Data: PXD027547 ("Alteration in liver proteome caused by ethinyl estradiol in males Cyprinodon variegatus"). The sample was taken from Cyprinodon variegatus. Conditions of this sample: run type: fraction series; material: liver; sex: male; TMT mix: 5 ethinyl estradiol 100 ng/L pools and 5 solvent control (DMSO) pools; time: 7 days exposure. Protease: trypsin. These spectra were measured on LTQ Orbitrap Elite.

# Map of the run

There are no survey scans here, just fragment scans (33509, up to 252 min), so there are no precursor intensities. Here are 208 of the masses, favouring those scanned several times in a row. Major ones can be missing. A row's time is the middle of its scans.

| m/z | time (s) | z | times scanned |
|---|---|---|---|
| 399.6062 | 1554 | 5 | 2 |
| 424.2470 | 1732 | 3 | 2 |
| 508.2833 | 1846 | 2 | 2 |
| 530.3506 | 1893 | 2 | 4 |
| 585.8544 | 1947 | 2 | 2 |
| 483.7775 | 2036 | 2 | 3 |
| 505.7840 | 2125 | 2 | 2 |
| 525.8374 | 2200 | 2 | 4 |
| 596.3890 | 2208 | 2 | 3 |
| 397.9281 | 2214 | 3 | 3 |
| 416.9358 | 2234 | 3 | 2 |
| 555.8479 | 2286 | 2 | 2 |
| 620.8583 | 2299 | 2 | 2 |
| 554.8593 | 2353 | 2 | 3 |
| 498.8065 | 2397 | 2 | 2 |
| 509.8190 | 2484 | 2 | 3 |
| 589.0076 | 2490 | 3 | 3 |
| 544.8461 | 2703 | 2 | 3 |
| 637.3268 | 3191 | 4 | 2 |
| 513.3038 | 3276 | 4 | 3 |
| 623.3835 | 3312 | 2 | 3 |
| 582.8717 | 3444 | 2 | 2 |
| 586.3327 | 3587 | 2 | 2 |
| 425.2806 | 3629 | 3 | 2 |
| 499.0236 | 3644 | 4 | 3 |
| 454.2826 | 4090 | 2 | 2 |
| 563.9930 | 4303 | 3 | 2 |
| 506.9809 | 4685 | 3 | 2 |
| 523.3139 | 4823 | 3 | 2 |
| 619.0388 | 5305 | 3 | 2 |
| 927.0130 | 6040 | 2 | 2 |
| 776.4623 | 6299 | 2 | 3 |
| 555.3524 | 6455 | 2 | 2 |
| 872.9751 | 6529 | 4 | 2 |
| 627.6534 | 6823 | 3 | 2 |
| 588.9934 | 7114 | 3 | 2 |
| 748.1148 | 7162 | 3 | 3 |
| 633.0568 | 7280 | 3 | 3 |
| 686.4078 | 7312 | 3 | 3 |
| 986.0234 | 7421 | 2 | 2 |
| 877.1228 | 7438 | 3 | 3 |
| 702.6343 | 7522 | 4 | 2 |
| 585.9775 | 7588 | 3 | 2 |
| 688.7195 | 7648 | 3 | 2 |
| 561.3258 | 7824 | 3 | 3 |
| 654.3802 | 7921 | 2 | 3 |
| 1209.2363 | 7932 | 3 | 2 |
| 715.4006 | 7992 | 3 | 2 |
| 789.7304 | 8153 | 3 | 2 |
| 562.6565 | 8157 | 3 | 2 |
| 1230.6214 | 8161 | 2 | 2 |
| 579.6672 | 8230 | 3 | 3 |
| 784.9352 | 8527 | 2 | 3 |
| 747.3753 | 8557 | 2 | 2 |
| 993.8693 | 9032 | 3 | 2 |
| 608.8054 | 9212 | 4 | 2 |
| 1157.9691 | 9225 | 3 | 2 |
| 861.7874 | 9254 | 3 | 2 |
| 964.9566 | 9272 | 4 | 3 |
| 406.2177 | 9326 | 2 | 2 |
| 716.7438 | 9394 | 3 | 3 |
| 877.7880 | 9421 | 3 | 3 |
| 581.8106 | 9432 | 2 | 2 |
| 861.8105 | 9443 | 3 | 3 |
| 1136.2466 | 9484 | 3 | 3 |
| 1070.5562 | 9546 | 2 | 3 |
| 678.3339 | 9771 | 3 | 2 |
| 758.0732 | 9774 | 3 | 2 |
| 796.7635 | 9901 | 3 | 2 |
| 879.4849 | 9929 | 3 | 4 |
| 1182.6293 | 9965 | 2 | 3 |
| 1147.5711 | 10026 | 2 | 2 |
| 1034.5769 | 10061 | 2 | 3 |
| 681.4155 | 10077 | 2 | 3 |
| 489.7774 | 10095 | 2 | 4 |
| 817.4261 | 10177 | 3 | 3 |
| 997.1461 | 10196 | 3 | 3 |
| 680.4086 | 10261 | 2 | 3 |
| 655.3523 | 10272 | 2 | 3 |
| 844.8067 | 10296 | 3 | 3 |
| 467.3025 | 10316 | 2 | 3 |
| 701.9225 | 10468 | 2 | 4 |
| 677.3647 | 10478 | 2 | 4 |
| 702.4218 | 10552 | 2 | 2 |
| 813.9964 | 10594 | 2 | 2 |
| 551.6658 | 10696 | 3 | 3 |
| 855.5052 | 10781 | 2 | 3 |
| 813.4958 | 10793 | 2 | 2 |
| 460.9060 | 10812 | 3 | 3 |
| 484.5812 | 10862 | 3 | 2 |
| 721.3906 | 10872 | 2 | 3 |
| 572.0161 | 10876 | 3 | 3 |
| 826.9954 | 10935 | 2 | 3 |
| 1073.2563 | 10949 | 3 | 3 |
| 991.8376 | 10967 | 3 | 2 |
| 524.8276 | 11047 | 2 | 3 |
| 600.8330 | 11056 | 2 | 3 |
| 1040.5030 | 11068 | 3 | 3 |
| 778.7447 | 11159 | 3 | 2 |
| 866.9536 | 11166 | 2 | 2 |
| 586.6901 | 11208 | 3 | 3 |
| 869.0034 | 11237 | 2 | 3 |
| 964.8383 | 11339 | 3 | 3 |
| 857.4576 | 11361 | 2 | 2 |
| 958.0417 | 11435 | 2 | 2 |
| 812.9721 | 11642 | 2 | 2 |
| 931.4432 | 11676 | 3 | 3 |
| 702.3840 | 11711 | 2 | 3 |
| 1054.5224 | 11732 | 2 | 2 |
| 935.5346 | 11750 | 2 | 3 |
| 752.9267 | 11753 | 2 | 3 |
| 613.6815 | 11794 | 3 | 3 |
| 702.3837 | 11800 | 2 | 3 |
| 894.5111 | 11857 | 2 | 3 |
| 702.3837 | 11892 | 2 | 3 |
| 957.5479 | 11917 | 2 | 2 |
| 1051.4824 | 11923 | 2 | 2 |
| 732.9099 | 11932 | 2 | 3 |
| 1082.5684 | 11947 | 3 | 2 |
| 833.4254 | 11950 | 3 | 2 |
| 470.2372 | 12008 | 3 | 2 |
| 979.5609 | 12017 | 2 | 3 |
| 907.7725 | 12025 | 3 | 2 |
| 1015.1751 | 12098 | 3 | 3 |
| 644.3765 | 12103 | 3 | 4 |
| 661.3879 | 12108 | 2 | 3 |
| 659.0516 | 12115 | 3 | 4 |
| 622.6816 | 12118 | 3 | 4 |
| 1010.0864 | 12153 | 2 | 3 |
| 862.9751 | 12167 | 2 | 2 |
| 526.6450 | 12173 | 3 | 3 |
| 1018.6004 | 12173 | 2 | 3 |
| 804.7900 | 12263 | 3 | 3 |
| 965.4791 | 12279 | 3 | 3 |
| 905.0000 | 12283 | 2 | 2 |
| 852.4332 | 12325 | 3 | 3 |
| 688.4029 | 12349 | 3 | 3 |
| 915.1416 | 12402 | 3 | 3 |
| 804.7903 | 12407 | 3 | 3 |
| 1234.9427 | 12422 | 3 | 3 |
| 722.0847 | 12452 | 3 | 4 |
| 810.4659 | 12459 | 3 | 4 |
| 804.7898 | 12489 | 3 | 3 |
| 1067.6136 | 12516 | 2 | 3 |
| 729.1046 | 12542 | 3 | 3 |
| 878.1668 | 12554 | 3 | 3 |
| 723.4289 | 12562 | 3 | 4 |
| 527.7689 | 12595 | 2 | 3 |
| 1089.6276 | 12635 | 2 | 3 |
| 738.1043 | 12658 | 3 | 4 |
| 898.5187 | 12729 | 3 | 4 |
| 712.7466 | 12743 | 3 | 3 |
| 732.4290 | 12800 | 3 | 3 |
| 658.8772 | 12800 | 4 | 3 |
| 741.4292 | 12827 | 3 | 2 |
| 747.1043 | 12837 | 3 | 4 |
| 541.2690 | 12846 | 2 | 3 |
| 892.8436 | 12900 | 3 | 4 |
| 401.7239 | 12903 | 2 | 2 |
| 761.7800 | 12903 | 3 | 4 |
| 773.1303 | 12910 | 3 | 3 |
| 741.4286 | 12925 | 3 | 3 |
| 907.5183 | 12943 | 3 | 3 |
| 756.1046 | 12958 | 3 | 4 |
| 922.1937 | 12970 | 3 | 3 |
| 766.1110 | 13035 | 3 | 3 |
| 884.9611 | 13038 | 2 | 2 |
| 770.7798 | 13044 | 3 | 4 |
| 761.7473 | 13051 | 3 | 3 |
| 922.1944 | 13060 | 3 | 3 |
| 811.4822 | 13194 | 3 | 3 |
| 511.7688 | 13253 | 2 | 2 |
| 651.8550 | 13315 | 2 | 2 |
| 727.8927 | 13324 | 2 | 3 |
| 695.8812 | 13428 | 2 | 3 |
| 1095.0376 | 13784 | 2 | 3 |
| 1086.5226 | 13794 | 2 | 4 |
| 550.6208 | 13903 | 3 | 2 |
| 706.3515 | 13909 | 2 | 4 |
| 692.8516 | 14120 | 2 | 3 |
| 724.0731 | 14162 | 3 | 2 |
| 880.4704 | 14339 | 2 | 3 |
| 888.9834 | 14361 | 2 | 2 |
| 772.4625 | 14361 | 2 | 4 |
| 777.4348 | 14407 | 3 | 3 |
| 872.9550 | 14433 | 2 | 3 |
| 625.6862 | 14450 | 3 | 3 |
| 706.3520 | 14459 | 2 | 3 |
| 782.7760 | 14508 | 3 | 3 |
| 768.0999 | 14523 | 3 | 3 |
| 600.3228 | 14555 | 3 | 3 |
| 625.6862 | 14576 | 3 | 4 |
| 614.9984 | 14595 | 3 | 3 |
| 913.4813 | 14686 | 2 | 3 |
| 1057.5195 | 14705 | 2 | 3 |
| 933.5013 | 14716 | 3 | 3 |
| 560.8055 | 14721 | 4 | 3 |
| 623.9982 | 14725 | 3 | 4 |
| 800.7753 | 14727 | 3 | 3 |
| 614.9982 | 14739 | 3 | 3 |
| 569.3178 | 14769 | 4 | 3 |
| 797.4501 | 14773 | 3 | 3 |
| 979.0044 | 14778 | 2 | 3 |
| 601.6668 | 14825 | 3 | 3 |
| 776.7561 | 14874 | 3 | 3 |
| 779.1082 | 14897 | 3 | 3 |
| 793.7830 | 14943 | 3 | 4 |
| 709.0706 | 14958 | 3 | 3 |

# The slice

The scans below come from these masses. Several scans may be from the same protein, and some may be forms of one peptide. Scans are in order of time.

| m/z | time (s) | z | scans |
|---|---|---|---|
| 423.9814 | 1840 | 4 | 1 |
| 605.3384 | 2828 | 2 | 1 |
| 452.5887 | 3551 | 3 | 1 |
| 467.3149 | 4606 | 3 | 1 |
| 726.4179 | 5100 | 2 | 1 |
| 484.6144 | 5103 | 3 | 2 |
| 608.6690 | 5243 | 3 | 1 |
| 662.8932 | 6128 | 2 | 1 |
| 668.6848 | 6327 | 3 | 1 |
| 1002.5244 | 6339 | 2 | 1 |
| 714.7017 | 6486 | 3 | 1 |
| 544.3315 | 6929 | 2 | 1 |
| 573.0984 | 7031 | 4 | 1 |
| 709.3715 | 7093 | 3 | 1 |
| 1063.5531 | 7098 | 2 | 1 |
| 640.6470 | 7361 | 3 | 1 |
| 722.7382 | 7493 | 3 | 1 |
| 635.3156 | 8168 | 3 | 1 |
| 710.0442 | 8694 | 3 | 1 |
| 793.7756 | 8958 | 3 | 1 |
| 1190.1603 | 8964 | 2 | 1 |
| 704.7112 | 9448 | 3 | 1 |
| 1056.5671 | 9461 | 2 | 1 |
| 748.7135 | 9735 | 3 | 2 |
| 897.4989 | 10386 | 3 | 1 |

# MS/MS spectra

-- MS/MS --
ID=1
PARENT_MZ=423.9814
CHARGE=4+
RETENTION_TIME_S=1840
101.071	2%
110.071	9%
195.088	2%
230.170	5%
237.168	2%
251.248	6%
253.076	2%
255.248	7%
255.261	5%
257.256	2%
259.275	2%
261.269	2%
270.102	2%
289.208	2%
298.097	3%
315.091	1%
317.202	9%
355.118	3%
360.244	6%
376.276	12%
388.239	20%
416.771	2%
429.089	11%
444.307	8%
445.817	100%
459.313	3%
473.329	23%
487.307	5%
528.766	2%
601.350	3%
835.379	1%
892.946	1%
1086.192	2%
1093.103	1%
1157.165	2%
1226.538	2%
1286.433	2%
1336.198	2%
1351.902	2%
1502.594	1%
Matches:
1. [TMT6plex]-SAVNQGHC[Carbamidomethyl]HPK[TMT6plex] (confidence 99%)
Assignments: Q immonium = 101.071, H immonium = 110.071, tag ion = 230.170, y2++ = 237.168, a1 = 289.208, b1 = 317.202, internal GHC[Carbamidomethyl] = 355.118, a2 = 360.244, y1 = 376.276, b2 = 388.239, a3 = 459.313, y2 = 473.329, b3 = 487.307, b4 = 601.350

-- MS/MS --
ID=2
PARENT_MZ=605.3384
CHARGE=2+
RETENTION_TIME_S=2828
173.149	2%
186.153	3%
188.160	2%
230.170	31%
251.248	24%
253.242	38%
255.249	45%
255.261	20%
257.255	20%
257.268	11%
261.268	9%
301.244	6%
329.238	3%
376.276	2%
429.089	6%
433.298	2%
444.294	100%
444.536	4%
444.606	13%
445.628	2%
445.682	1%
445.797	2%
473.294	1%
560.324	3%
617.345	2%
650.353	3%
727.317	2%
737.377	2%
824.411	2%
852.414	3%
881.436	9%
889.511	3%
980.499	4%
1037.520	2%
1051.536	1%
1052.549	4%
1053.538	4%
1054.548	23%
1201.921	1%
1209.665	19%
Matches:
1. [TMT6plex]-VGSSGC[Carbamidomethyl]GK[TMT6plex] (confidence 90%)
Assignments: tag ion = 230.170, a1 = 301.244, b1 = 329.238, y1 = 376.276, y2 = 433.298, b3 = 473.294, b4 = 560.324, b5 = 617.345, y4 = 650.353, y5 = 737.377, y6 = 824.411, y7 = 881.436, prec = 1209.665

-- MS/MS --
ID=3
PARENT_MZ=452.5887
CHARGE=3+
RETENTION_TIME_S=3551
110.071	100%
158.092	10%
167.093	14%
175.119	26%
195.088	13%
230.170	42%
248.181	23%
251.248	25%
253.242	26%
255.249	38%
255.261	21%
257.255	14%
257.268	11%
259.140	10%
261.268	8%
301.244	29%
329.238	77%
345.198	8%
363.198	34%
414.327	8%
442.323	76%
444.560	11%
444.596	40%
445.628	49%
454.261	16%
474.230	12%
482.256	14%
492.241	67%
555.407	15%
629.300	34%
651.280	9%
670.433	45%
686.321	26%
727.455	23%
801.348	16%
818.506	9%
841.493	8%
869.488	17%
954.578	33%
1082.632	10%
Matches:
1. [TMT6plex]-VLIDGHESTR (confidence 99%)
Assignments: H immonium = 110.071, y1-NH3 = 158.092, internal GH-CO = 167.093, y1 = 175.119, internal GH = 195.088, tag ion = 230.170, y2-NH3 = 259.140, a1 = 301.244, b1 = 329.238, y3 = 363.198, a2 = 414.327, b2 = 442.323, y4-H2O = 474.230, y4 = 492.241, b3 = 555.407, y5 = 629.300, b4 = 670.433, y6 = 686.321, b5 = 727.455, y7 = 801.348

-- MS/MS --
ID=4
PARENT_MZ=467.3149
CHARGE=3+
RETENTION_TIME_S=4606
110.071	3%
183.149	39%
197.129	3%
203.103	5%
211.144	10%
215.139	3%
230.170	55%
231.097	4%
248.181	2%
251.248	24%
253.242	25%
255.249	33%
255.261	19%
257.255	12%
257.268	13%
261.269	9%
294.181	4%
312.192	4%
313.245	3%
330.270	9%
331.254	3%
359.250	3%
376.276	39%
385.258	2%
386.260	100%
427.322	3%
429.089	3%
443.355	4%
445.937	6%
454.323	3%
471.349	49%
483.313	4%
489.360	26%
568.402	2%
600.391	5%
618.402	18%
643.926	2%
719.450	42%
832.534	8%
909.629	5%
Matches:
1. K[TMT6plex]LETLLPK[TMT6plex] (confidence 20%)
2. [TMT6plex]-KLETLLPK[TMT6plex] (confidence 5%)
3. K[TMT6plex]LETLPLK[TMT6plex] (confidence 5%)
4. something unlisted (confidence 70%)
Assignments (top candidate): tag ion = 230.170, a1 = 330.270, y1-NH3 = 359.250, y1 = 376.276, a2 = 443.355, b2-NH3 = 454.323, b2 = 471.349, y3-H2O = 568.402, b3 = 600.391

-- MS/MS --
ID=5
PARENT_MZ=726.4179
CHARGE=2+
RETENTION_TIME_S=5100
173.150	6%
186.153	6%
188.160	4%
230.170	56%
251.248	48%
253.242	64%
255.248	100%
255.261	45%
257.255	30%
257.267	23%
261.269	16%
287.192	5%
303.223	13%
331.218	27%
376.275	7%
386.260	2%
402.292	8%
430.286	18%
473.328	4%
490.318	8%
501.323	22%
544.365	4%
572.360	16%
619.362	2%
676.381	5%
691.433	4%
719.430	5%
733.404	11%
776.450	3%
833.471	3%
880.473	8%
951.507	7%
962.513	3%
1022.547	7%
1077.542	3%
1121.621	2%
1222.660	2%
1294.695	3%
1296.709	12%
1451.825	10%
Matches:
1. [TMT6plex]-TVAAFGGENK[TMT6plex] (confidence 99%)
Assignments: tag ion = 230.170, a1 = 303.223, b1 = 331.218, y1 = 376.275, a2 = 402.292, b2 = 430.286, a3 = 473.328, y2 = 490.318, b3 = 501.323, a4 = 544.365, b4 = 572.360, y3 = 619.362, y4 = 676.381, a5 = 691.433, b5 = 719.430, y5 = 733.404, b6 = 776.450, b7 = 833.471, y6 = 880.473, y7 = 951.507, b8 = 962.513, y8 = 1022.547, y9 = 1121.621, prec = 1451.825

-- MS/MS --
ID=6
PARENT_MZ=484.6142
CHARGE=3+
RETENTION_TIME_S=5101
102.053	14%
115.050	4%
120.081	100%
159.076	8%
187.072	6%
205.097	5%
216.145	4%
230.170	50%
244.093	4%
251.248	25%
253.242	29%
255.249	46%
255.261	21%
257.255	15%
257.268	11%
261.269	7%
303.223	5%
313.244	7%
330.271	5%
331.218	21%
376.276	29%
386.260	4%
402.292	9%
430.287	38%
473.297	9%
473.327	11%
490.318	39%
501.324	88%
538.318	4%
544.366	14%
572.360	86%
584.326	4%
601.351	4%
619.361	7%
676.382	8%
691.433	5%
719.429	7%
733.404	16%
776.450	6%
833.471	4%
Same neutral mass as scan 5, in a different charge state and at about the same time. The peaks in common include scan 5's b5, b6, b7, y1, y2, y3, y4 and y5.
Matches:
1. [TMT6plex]-TVAAFGGENK[TMT6plex] (confidence 99%)
Assignments: internal GG = 115.050, F immonium = 120.081, internal GE-CO = 159.076, internal GE = 187.072, internal FG = 205.097, tag ion = 230.170, internal EN = 244.093, a1 = 303.223, b1 = 331.218, y1 = 376.276, a2 = 402.292, b2 = 430.287, y2-NH3 = 473.297, a3 = 473.327, y2 = 490.318, b3 = 501.324, a4 = 544.366, b4 = 572.360, y3-H2O = 601.351, y3 = 619.361, y4 = 676.382, a5 = 691.433, b5 = 719.429, y5 = 733.404, b6 = 776.450, b7 = 833.471

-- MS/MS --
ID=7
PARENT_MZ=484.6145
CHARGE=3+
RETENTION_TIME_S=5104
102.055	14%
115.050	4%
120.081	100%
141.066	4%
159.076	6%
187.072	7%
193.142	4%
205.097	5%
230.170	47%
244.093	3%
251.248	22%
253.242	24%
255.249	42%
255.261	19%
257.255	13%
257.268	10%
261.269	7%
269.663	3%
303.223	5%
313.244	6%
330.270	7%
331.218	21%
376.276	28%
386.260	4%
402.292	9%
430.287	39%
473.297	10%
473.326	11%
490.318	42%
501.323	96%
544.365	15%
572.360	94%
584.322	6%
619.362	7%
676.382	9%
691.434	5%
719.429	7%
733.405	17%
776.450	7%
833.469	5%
Same neutral mass as scan 5, at another charge and at about the same time. Shared peaks include scan 5's b5, b6, b7, y1, y2, y3, y4 and y5.
Matches:
1. [TMT6plex]-TVAAFGGENK[TMT6plex] (confidence 99%)
Assignments: E immonium = 102.055, internal GG = 115.050, F immonium = 120.081, internal GE-CO = 159.076, internal GE = 187.072, internal FG = 205.097, tag ion = 230.170, internal EN = 244.093, a1 = 303.223, b1 = 331.218, y1 = 376.276, a2 = 402.292, b2 = 430.287, a3 = 473.326, y2 = 490.318, b3 = 501.323, a4 = 544.365, b4 = 572.360, y3 = 619.362, y4 = 676.382, a5 = 691.434, b5 = 719.429, y5 = 733.405, b6 = 776.450, b7 = 833.469

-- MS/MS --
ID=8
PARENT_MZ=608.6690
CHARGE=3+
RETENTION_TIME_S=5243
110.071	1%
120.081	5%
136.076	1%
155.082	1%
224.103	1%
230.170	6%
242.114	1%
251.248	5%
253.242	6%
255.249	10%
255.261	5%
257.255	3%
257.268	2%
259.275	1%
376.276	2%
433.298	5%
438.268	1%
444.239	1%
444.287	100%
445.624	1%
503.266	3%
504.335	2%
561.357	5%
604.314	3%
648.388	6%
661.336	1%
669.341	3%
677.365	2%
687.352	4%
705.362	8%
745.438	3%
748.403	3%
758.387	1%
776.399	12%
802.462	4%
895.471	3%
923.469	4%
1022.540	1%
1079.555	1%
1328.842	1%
Matches:
1. [TMT6plex]-SGETTAFVGPSGAGK[TMT6plex] (confidence 99%)
Assignments: F immonium = 120.081, internal GPS-H2O = 224.103, tag ion = 230.170, internal GPS = 242.114, y1 = 376.276, y2 = 433.298, b3 = 503.266, y3 = 504.335, y4 = 561.357, b4 = 604.314, y5 = 648.388, a5 = 677.365, b5-H2O = 687.352, b5 = 705.362, y6 = 745.438, a6 = 748.403, b6-H2O = 758.387, b6 = 776.399, y7 = 802.462, a7 = 895.471, b7 = 923.469, b8 = 1022.540, b9 = 1079.555

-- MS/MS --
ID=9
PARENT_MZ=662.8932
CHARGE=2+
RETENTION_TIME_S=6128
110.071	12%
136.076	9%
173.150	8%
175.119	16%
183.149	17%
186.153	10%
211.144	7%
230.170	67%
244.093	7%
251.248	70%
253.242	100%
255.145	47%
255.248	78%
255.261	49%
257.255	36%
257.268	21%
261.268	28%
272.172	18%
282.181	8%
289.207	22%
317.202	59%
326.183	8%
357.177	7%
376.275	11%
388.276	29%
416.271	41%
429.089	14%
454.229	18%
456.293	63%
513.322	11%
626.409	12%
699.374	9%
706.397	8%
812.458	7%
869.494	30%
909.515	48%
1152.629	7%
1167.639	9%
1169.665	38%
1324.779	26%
Matches:
1. [TMT6plex]-SVPIAGDLAPR (confidence 99%)
Assignments: y1 = 175.119, tag ion = 230.170, internal AGD = 244.093, y2-NH3 = 255.145, y2 = 272.172, internal PIA = 282.181, a1 = 289.207, b1 = 317.202, y3-NH3 = 326.183, internal IAGD = 357.177, a2 = 388.276, b2 = 416.271, internal PIAGD = 454.229, y4 = 456.293, b3 = 513.322, b4 = 626.409, y7 = 699.374, y8 = 812.458, b7 = 869.494, y9 = 909.515, prec = 1324.779

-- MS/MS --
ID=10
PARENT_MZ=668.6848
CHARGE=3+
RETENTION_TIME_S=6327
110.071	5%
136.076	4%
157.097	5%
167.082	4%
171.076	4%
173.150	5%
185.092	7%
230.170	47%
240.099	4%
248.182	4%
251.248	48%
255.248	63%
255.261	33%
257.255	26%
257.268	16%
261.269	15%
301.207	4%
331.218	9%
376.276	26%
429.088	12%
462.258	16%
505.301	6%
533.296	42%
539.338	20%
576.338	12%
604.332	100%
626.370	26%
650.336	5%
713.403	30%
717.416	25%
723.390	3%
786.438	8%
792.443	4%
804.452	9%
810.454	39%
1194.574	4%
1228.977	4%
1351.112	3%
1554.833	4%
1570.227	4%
Matches:
1. [TMT6plex]-TMAAISSSTDPSSYK[TMT6plex] (confidence 99%)
Assignments: Y immonium = 136.076, internal PS-CO = 157.097, internal PS-H2O = 167.082, internal PS = 185.092, tag ion = 230.170, b1 = 331.218, y1 = 376.276, b2 = 462.258, a3 = 505.301, b3 = 533.296, y2 = 539.338, a4 = 576.338, b4 = 604.332, y3 = 626.370, y4 = 713.403, b5 = 717.416, b6-H2O = 786.438, y5-H2O = 792.443, b6 = 804.452, y5 = 810.454

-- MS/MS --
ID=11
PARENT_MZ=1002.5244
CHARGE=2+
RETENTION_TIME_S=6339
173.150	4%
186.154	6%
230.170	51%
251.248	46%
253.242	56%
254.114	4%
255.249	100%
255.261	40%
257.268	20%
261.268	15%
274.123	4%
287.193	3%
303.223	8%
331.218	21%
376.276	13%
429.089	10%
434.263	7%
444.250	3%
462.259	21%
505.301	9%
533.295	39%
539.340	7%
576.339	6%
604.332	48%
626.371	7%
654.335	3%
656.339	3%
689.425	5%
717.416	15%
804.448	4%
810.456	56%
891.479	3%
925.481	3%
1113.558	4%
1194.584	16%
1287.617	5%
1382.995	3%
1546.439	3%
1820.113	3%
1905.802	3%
Same neutral mass as scan 10, at another charge and at about the same time. Shared peaks include scan 10's b3, b4, b5, b6, y1, y2, y3 and y5.
Matches:
1. [TMT6plex]-TMAAISSSTDPSSYK[TMT6plex] (confidence 99%)
Assignments: tag ion = 230.170, internal MAA = 274.123, a1 = 303.223, b1 = 331.218, y1 = 376.276, a2 = 434.263, b2-H2O = 444.250, b2 = 462.259, a3 = 505.301, b3 = 533.295, y2 = 539.340, a4 = 576.339, b4 = 604.332, y3 = 626.371, a5 = 689.425, b5 = 717.416, b6 = 804.448, y5 = 810.456, b7 = 891.479, y6 = 925.481, y8 = 1113.558, b10 = 1194.584, y10 = 1287.617

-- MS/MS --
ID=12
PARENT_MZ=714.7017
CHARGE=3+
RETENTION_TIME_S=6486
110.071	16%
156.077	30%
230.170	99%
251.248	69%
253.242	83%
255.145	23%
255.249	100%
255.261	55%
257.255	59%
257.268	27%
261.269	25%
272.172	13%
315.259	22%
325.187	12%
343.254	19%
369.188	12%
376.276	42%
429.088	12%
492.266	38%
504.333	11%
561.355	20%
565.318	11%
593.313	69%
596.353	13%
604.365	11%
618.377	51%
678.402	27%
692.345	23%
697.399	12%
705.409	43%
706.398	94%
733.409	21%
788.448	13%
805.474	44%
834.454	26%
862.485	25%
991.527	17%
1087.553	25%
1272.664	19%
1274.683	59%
Matches:
1. [TMT6plex]-FDTLVGEGGGQM[Oxidation]SGGQK[TMT6plex] (confidence 99%)
Assignments: tag ion = 230.170, y1 = 376.276, b2 = 492.266, y2 = 504.333, y3 = 561.355, a3 = 565.318, b3 = 593.313, y4 = 618.377, a4 = 678.402, y5 = 705.409, b4 = 706.398, y6-CH4SO = 788.448, b6 = 862.485, b7 = 991.527, b9-H2O = 1087.553

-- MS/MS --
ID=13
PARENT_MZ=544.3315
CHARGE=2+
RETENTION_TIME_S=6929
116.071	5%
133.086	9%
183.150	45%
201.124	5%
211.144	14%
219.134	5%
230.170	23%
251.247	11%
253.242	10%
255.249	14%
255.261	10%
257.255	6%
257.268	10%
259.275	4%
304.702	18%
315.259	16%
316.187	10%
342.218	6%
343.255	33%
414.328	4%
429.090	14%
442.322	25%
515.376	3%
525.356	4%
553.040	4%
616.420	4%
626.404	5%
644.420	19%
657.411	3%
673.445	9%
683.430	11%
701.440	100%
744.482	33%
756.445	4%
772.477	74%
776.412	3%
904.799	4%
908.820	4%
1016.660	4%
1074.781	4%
Matches:
1. [TMT6plex]-LVTTGAPIS (confidence 99%)
Assignments: internal PI-CO = 183.150, y2-H2O = 201.124, internal PI = 211.144, y2 = 219.134, tag ion = 230.170, a1 = 315.259, y3 = 316.187, b1 = 343.255, a2 = 414.328, b2 = 442.322, a3 = 515.376, b3-H2O = 525.356, a4 = 616.420, b4-H2O = 626.404, b4 = 644.420, a5 = 673.445, b5-H2O = 683.430, b5 = 701.440, a6 = 744.482, b6 = 772.477

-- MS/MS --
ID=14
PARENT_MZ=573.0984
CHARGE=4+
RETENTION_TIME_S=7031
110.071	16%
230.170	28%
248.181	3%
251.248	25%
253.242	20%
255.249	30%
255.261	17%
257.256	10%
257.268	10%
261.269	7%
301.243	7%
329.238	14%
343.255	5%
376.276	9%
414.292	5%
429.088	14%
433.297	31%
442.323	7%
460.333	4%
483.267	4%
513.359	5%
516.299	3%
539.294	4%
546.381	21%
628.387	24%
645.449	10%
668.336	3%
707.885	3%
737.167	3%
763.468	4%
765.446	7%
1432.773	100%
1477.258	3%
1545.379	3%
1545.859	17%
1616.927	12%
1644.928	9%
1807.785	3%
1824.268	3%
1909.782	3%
Matches:
1. [TMT6plex]-LAVDHEAVRPDLVVLGK[TMT6plex] (confidence 99%)
Assignments: H immonium = 110.071, tag ion = 230.170, b1 = 343.255, y1 = 376.276, b2 = 414.292, y2 = 433.297, b7++ = 483.267, b3 = 513.359, y3 = 546.381, b4 = 628.387, y4 = 645.449, b11-H2O++ = 707.885, b5 = 765.446, b11 = 1432.773, b12 = 1545.859, a13 = 1616.927, b13 = 1644.928

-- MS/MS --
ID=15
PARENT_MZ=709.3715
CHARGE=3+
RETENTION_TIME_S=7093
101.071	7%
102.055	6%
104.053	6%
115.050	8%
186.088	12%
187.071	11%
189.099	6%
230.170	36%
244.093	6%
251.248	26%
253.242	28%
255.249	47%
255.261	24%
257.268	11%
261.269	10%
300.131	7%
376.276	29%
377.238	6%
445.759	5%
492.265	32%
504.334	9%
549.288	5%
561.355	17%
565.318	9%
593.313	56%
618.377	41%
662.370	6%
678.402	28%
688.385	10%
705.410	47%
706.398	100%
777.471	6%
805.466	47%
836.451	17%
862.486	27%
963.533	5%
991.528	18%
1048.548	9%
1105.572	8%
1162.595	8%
Relative to scan 12, the neutral mass is about 15.99 Da lighter. Recurring here: that scan's b4, b6, b7, y1, y2, y3, y4 and y5.
Matches:
1. [TMT6plex]-FDTLVGEGGGQMSGGQK[TMT6plex] (confidence 99%)
Assignments: Q immonium = 101.071, E immonium = 102.055, M immonium = 104.053, internal GG = 115.050, internal GQ = 186.088, internal GE = 187.071, tag ion = 230.170, internal GEG = 244.093, internal GGGQ = 300.131, y1 = 376.276, b1 = 377.238, b2 = 492.265, y2 = 504.334, y3 = 561.355, a3 = 565.318, b3 = 593.313, y4 = 618.377, a4 = 678.402, b4-H2O = 688.385, y5 = 705.410, b4 = 706.398, a5 = 777.471, b5 = 805.466, y6 = 836.451, b6 = 862.486, a7 = 963.533, b7 = 991.528, b8 = 1048.548, b9 = 1105.572, b10 = 1162.595

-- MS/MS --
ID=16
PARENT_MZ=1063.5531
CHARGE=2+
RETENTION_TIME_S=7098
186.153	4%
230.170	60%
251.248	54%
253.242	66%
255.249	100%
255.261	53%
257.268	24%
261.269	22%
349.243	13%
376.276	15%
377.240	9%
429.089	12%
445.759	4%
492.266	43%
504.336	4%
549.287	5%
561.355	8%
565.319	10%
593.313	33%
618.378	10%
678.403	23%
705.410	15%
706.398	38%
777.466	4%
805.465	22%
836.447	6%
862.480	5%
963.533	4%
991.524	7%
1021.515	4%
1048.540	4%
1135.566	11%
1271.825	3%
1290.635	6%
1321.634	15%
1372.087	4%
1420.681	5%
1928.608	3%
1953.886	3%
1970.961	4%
Same neutral mass as scan 15, at another charge and at about the same time. The peaks in common include scan 15's b7, b8, y1, y2, y3, y4, y5 and y6.
Matches:
1. [TMT6plex]-FDTLVGEGGGQMSGGQK[TMT6plex] (confidence 99%)
Assignments: tag ion = 230.170, a1 = 349.243, y1 = 376.276, b1 = 377.240, b2 = 492.266, y2 = 504.336, y3 = 561.355, a3 = 565.319, b3 = 593.313, y4 = 618.378, a4 = 678.403, y5 = 705.410, b4 = 706.398, a5 = 777.466, b5 = 805.465, y6 = 836.447, b6 = 862.480, a7 = 963.533, b7 = 991.524, y8 = 1021.515, b8 = 1048.540, y10 = 1135.566, b11 = 1290.635, y12 = 1321.634, y13 = 1420.681

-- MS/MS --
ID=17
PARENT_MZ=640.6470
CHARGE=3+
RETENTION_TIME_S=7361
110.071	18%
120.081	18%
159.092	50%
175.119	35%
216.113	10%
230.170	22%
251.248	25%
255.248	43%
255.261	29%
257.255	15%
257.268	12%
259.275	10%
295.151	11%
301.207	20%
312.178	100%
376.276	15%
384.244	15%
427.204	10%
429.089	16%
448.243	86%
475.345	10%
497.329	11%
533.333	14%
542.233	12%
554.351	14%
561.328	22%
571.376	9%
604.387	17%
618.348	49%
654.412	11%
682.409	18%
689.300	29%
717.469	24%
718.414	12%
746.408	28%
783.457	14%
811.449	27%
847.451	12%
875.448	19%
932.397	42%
Matches:
1. [TMT6plex]-AM[Oxidation]LGQEIGWFDDHR (confidence 99%)
Assignments: H immonium = 110.071, F immonium = 120.081, W immonium = 159.092, y1 = 175.119, tag ion = 230.170, y2-NH3 = 295.151, b1 = 301.207, y2 = 312.178, b2-CH4SO = 384.244, y3 = 427.204, b2 = 448.243, b3-CH4SO = 497.329, a3 = 533.333, y4 = 542.233, b4-CH4SO = 554.351, b3 = 561.328, b4 = 618.348, b5-CH4SO = 682.409, y5 = 689.300, a5 = 718.414, b5 = 746.408, b6-CH4SO = 811.449, a6 = 847.451, b6 = 875.448, y7 = 932.397

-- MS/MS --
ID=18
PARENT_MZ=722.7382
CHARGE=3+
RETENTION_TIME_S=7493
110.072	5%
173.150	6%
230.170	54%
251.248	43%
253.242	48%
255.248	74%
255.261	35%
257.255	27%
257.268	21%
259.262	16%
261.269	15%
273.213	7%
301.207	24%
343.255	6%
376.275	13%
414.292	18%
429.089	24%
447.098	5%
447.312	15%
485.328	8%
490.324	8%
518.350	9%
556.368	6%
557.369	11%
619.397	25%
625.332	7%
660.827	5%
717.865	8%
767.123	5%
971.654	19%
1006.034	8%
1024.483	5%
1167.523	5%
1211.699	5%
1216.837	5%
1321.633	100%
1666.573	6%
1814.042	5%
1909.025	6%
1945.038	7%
Matches:
1. [TMT6plex]-YGRPGVSMEDIITAAK[TMT6plex] (confidence 90%)
Assignments: tag ion = 230.170, y1 = 376.275, y2 = 447.312, y3 = 518.350, y4 = 619.397, b11++ = 717.865, b10 = 1321.633

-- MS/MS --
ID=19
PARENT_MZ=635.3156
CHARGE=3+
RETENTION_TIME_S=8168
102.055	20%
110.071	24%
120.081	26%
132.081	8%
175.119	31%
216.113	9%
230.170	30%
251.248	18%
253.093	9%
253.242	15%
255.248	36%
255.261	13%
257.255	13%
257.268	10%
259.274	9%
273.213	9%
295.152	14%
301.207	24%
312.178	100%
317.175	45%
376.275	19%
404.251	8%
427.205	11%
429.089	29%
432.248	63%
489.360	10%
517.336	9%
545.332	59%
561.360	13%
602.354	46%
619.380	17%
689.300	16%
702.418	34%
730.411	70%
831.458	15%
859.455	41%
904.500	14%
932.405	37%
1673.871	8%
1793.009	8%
Relative to scan 17, the neutral mass is about 15.99 Da lighter. Recurring here: scan 17's b1, y1, y2, y3, y5 and y7. Moved by the same mass: that scan's b2 to 432.248, b3 to 545.332, b4 to 602.354, b5 to 730.411, b6 to 859.455.
Matches:
1. [TMT6plex]-AMLGQEIGWFDDHR (confidence 99%)
Assignments: E immonium = 102.055, H immonium = 110.071, F immonium = 120.081, y1 = 175.119, tag ion = 230.170, internal DH = 253.093, a1 = 273.213, y2-NH3 = 295.152, b1 = 301.207, y2 = 312.178, a2 = 404.251, y3 = 427.205, b2 = 432.248, a3 = 517.336, b3 = 545.332, b4 = 602.354, y5 = 689.300, a5 = 702.418, b5 = 730.411, a6 = 831.458, b6 = 859.455, y7 = 932.405

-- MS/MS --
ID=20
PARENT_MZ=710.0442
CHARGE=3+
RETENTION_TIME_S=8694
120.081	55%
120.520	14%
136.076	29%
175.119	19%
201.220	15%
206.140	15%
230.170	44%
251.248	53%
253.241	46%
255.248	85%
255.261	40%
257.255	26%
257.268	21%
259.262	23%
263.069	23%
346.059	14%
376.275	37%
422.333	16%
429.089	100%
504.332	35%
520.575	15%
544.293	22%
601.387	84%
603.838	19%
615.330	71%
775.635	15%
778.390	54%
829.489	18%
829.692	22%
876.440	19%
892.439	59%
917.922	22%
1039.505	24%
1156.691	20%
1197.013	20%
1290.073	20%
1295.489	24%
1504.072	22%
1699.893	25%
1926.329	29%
Matches:
1. [TMT6plex]-EANAYNFIM[Oxidation]DLPQK[TMT6plex] (confidence 99%)
Assignments: F immonium = 120.081, Y immonium = 136.076, tag ion = 230.170, y1 = 376.275, y2 = 504.332, b3 = 544.293, y3 = 601.387, b4 = 615.330, b5 = 778.390, b6 = 892.439, b7 = 1039.505

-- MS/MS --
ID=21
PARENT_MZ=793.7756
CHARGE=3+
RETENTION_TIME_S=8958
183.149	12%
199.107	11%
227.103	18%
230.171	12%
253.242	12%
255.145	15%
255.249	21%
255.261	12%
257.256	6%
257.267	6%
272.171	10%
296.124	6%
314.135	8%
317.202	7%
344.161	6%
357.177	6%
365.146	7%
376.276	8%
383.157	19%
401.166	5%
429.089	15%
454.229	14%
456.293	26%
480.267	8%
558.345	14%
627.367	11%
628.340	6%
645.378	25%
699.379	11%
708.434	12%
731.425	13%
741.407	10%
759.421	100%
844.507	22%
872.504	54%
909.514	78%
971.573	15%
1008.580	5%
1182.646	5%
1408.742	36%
Compared with scan 9, this peptide measures about 1054.53 Da heavier. Recurring here: that scan's b1, y2, y4, y7 and y9.
Matches:
1. [TMT6plex]-SQLSNLVPESSVPIAGDLAPR (confidence 99%)
Assignments: internal PE-CO = 199.107, internal PE = 227.103, tag ion = 230.171, y2-NH3 = 255.145, y2 = 272.171, internal PES-H2O = 296.124, internal PES = 314.135, b1 = 317.202, internal IAGD = 357.177, internal PESS = 401.166, internal PIAGD = 454.229, y4 = 456.293, b3 = 558.345, b4-H2O = 627.367, y6 = 628.340, b4 = 645.378, y7 = 699.379, a5 = 731.425, b5-H2O = 741.407, b5 = 759.421, a6 = 844.507, b6 = 872.504, y9 = 909.514, b7 = 971.573, y10 = 1008.580, y12 = 1182.646, y14 = 1408.742

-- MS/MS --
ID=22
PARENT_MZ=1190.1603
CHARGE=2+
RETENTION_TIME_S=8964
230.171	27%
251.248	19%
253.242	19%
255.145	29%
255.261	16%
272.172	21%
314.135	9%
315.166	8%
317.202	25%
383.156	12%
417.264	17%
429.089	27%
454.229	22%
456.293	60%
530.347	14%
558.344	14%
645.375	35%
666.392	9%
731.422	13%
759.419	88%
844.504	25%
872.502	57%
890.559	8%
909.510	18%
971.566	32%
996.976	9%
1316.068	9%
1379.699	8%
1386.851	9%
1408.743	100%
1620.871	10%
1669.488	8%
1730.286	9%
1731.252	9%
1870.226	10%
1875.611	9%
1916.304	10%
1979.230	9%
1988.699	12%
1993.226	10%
The same neutral mass as scan 21, at another charge and at about the same time. Recurring here: scan 21's b4, b5, b6, b7, y2, y4, y9 and y14.
Matches:
1. [TMT6plex]-SQLSNLVPESSVPIAGDLAPR (confidence 90%)
Assignments: tag ion = 230.171, y2-NH3 = 255.145, y2 = 272.172, internal PES = 314.135, internal LSN = 315.166, b1 = 317.202, a2 = 417.264, internal PIAGD = 454.229, y4 = 456.293, a3 = 530.347, b3 = 558.344, b4 = 645.375, a5 = 731.422, b5 = 759.419, a6 = 844.504, b6 = 872.502, y9 = 909.510, b7 = 971.566, y14 = 1408.743

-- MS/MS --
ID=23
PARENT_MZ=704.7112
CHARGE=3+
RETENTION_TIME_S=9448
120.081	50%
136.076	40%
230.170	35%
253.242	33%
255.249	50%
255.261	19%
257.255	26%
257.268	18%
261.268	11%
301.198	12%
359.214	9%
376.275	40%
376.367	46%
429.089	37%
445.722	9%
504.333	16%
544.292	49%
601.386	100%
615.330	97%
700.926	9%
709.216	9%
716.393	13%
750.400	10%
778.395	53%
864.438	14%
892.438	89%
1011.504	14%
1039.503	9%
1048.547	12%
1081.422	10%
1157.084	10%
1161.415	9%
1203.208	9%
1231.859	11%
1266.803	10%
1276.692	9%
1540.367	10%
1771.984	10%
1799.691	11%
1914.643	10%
Relative to scan 20, this peptide measures about 16.00 Da lighter. The peaks in common include that scan's b3, b4, b5, b6, b7, y1, y2 and y3.
Matches:
1. [TMT6plex]-EANAYNFIMDLPQK[TMT6plex] (confidence 99%)
Assignments: F immonium = 120.081, Y immonium = 136.076, tag ion = 230.170, y3++ = 301.198, b1 = 359.214, y1 = 376.275, y2 = 504.333, b3 = 544.292, y3 = 601.386, b4 = 615.330, a5 = 750.400, b5 = 778.395, a6 = 864.438, b6 = 892.438, a7 = 1011.504, b7 = 1039.503

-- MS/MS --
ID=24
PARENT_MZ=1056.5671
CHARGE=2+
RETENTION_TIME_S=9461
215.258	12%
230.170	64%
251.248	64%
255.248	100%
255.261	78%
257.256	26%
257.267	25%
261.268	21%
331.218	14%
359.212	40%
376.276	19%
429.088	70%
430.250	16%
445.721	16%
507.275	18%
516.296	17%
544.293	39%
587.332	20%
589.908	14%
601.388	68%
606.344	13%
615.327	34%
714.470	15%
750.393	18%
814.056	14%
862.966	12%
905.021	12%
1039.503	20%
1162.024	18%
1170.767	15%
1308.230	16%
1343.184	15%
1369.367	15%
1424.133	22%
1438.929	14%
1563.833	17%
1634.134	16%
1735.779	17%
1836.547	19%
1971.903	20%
Same neutral mass as scan 23, at another charge and at about the same time. The peaks in common include that scan's b1, b3, b4, b7, y1 and y3.
Matches:
1. [TMT6plex]-EANAYNFIMDLPQK[TMT6plex] (confidence 99%)
Assignments: tag ion = 230.170, a1 = 331.218, b1 = 359.212, y1 = 376.276, b2 = 430.250, a3 = 516.296, b3 = 544.293, a4 = 587.332, y3 = 601.388, b4 = 615.327, y4 = 714.470, b7 = 1039.503

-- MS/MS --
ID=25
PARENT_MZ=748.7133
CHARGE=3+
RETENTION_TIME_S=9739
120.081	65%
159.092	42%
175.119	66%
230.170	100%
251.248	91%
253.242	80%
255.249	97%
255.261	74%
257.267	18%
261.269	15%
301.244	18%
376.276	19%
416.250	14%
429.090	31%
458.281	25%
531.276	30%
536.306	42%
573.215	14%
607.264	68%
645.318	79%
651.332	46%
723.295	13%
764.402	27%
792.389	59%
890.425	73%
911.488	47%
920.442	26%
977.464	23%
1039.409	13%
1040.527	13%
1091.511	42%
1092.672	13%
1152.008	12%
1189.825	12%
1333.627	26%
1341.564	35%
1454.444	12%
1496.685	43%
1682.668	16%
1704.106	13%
Matches:
1. [TMT6plex]-WDNFQGNLEFIDC[Carbamidomethyl]K[TMT6plex] (confidence 99%)
Assignments: F immonium = 120.081, W immonium = 159.092, tag ion = 230.170, y1 = 376.276, b1 = 416.250, b2 = 531.276, y2 = 536.306, b3 = 645.318, y3 = 651.332, b4 = 792.389, y5 = 911.488, b5 = 920.442, b6 = 977.464, y6 = 1040.527, b7 = 1091.511, b9 = 1333.627

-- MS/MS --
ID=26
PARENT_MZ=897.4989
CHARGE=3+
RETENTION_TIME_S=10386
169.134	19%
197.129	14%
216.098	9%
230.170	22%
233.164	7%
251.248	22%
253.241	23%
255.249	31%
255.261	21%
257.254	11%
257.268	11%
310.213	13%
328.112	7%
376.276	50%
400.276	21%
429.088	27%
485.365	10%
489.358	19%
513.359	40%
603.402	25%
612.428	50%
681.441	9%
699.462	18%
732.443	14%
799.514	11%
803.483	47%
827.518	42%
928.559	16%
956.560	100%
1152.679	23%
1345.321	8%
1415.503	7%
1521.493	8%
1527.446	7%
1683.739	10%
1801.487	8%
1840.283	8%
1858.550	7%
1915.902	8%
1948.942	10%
Matches:
1. [TMT6plex]-IGIVSQEPVLFDC[Carbamidomethyl]SIAENIK[TMT6plex] (confidence 99%)
Assignments: internal PV-CO = 169.134, internal PV = 197.129, internal SQ = 216.098, tag ion = 230.170, internal PVL = 310.213, y1 = 376.276, b2 = 400.276, a3 = 485.365, y2 = 489.358, b3 = 513.359, y3 = 603.402, b4 = 612.428, b5 = 699.462, y4 = 732.443, y5 = 803.483, b6 = 827.518, a7 = 928.559, b7 = 956.560, b9 = 1152.679

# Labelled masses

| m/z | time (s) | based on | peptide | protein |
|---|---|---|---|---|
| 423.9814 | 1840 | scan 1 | [TMT6plex]-SAVNQGHC[Carbamidomethyl]HPK[TMT6plex] | Ornithine aminotransferase (A0A3Q2EC45) |
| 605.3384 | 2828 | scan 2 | [TMT6plex]-VGSSGC[Carbamidomethyl]GK[TMT6plex] | Bile salt export pump (A0A3Q2GFL9) |
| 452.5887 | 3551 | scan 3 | [TMT6plex]-VLIDGHESTR | Bile salt export pump (A0A3Q2GFL9) |
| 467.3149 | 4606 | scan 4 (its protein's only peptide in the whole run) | K[TMT6plex]LETLLPK[TMT6plex] (only a guess) | Surfactant protein Bb (A0A3Q2EJG6), if the peptide is right (rests on one peptide) |
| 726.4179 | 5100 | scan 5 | [TMT6plex]-TVAAFGGENK[TMT6plex] | Bile salt export pump (A0A3Q2GFL9) |
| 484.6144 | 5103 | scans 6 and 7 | [TMT6plex]-TVAAFGGENK[TMT6plex] | Bile salt export pump (A0A3Q2GFL9) |
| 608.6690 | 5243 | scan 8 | [TMT6plex]-SGETTAFVGPSGAGK[TMT6plex] | Bile salt export pump (A0A3Q2GFL9) |
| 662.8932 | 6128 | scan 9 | [TMT6plex]-SVPIAGDLAPR | Bile salt export pump (A0A3Q2GFL9) |
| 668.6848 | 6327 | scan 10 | [TMT6plex]-TMAAISSSTDPSSYK[TMT6plex] | Ornithine aminotransferase (A0A3Q2EC45) |
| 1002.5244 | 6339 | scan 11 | [TMT6plex]-TMAAISSSTDPSSYK[TMT6plex] | Ornithine aminotransferase (A0A3Q2EC45) |
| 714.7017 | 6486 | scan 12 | [TMT6plex]-FDTLVGEGGGQM[Oxidation]SGGQK[TMT6plex] | Bile salt export pump (A0A3Q2GFL9) |
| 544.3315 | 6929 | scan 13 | [TMT6plex]-LVTTGAPIS | Bile salt export pump (A0A3Q2GFL9) |
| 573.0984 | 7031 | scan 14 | [TMT6plex]-LAVDHEAVRPDLVVLGK[TMT6plex] | Ornithine aminotransferase (A0A3Q2EC45) |
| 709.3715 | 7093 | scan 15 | [TMT6plex]-FDTLVGEGGGQMSGGQK[TMT6plex] | Bile salt export pump (A0A3Q2GFL9) |
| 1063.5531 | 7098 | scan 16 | [TMT6plex]-FDTLVGEGGGQMSGGQK[TMT6plex] | Bile salt export pump (A0A3Q2GFL9) |
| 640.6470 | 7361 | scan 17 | [TMT6plex]-AM[Oxidation]LGQEIGWFDDHR | Bile salt export pump (A0A3Q2GFL9) |
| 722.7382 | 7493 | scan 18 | [TMT6plex]-YGRPGVSMEDIITAAK[TMT6plex] | Bile salt export pump (A0A3Q2GFL9) |
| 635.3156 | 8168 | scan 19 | [TMT6plex]-AMLGQEIGWFDDHR | Bile salt export pump (A0A3Q2GFL9) |
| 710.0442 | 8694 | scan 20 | [TMT6plex]-EANAYNFIM[Oxidation]DLPQK[TMT6plex] | Bile salt export pump (A0A3Q2GFL9) |
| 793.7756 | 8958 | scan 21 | [TMT6plex]-SQLSNLVPESSVPIAGDLAPR | Bile salt export pump (A0A3Q2GFL9) |
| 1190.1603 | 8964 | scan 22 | [TMT6plex]-SQLSNLVPESSVPIAGDLAPR | Bile salt export pump (A0A3Q2GFL9) |
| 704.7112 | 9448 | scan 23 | [TMT6plex]-EANAYNFIMDLPQK[TMT6plex] | Bile salt export pump (A0A3Q2GFL9) |
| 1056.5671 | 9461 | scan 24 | [TMT6plex]-EANAYNFIMDLPQK[TMT6plex] | Bile salt export pump (A0A3Q2GFL9) |
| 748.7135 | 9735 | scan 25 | [TMT6plex]-WDNFQGNLEFIDC[Carbamidomethyl]K[TMT6plex] | Bile salt export pump (A0A3Q2GFL9) |
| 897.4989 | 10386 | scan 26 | [TMT6plex]-IGIVSQEPVLFDC[Carbamidomethyl]SIAENIK[TMT6plex] | Bile salt export pump (A0A3Q2GFL9) |

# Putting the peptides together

- Scans 1, 10, 11 and 14: 3 peptides of Ornithine aminotransferase (A0A3Q2EC45). These scans cover residues 83-93, 178-192 and 273-289 of its 436 residues.
- Scans 2, 3, 5, 6, 7, 8, 9, 12, 13, 15, 16, 17, 18, 19, 20, 21, 22, 23, 24, 25 and 26: 13 peptides of Bile salt export pump (A0A3Q2GFL9). These scans cover residues 271-280, 428-442, 499-545, 685-705, 830-843, 1012-1025, 1053-1060, 1078-1087, 1097-1116 and 1254-1262 of its 1262 residues.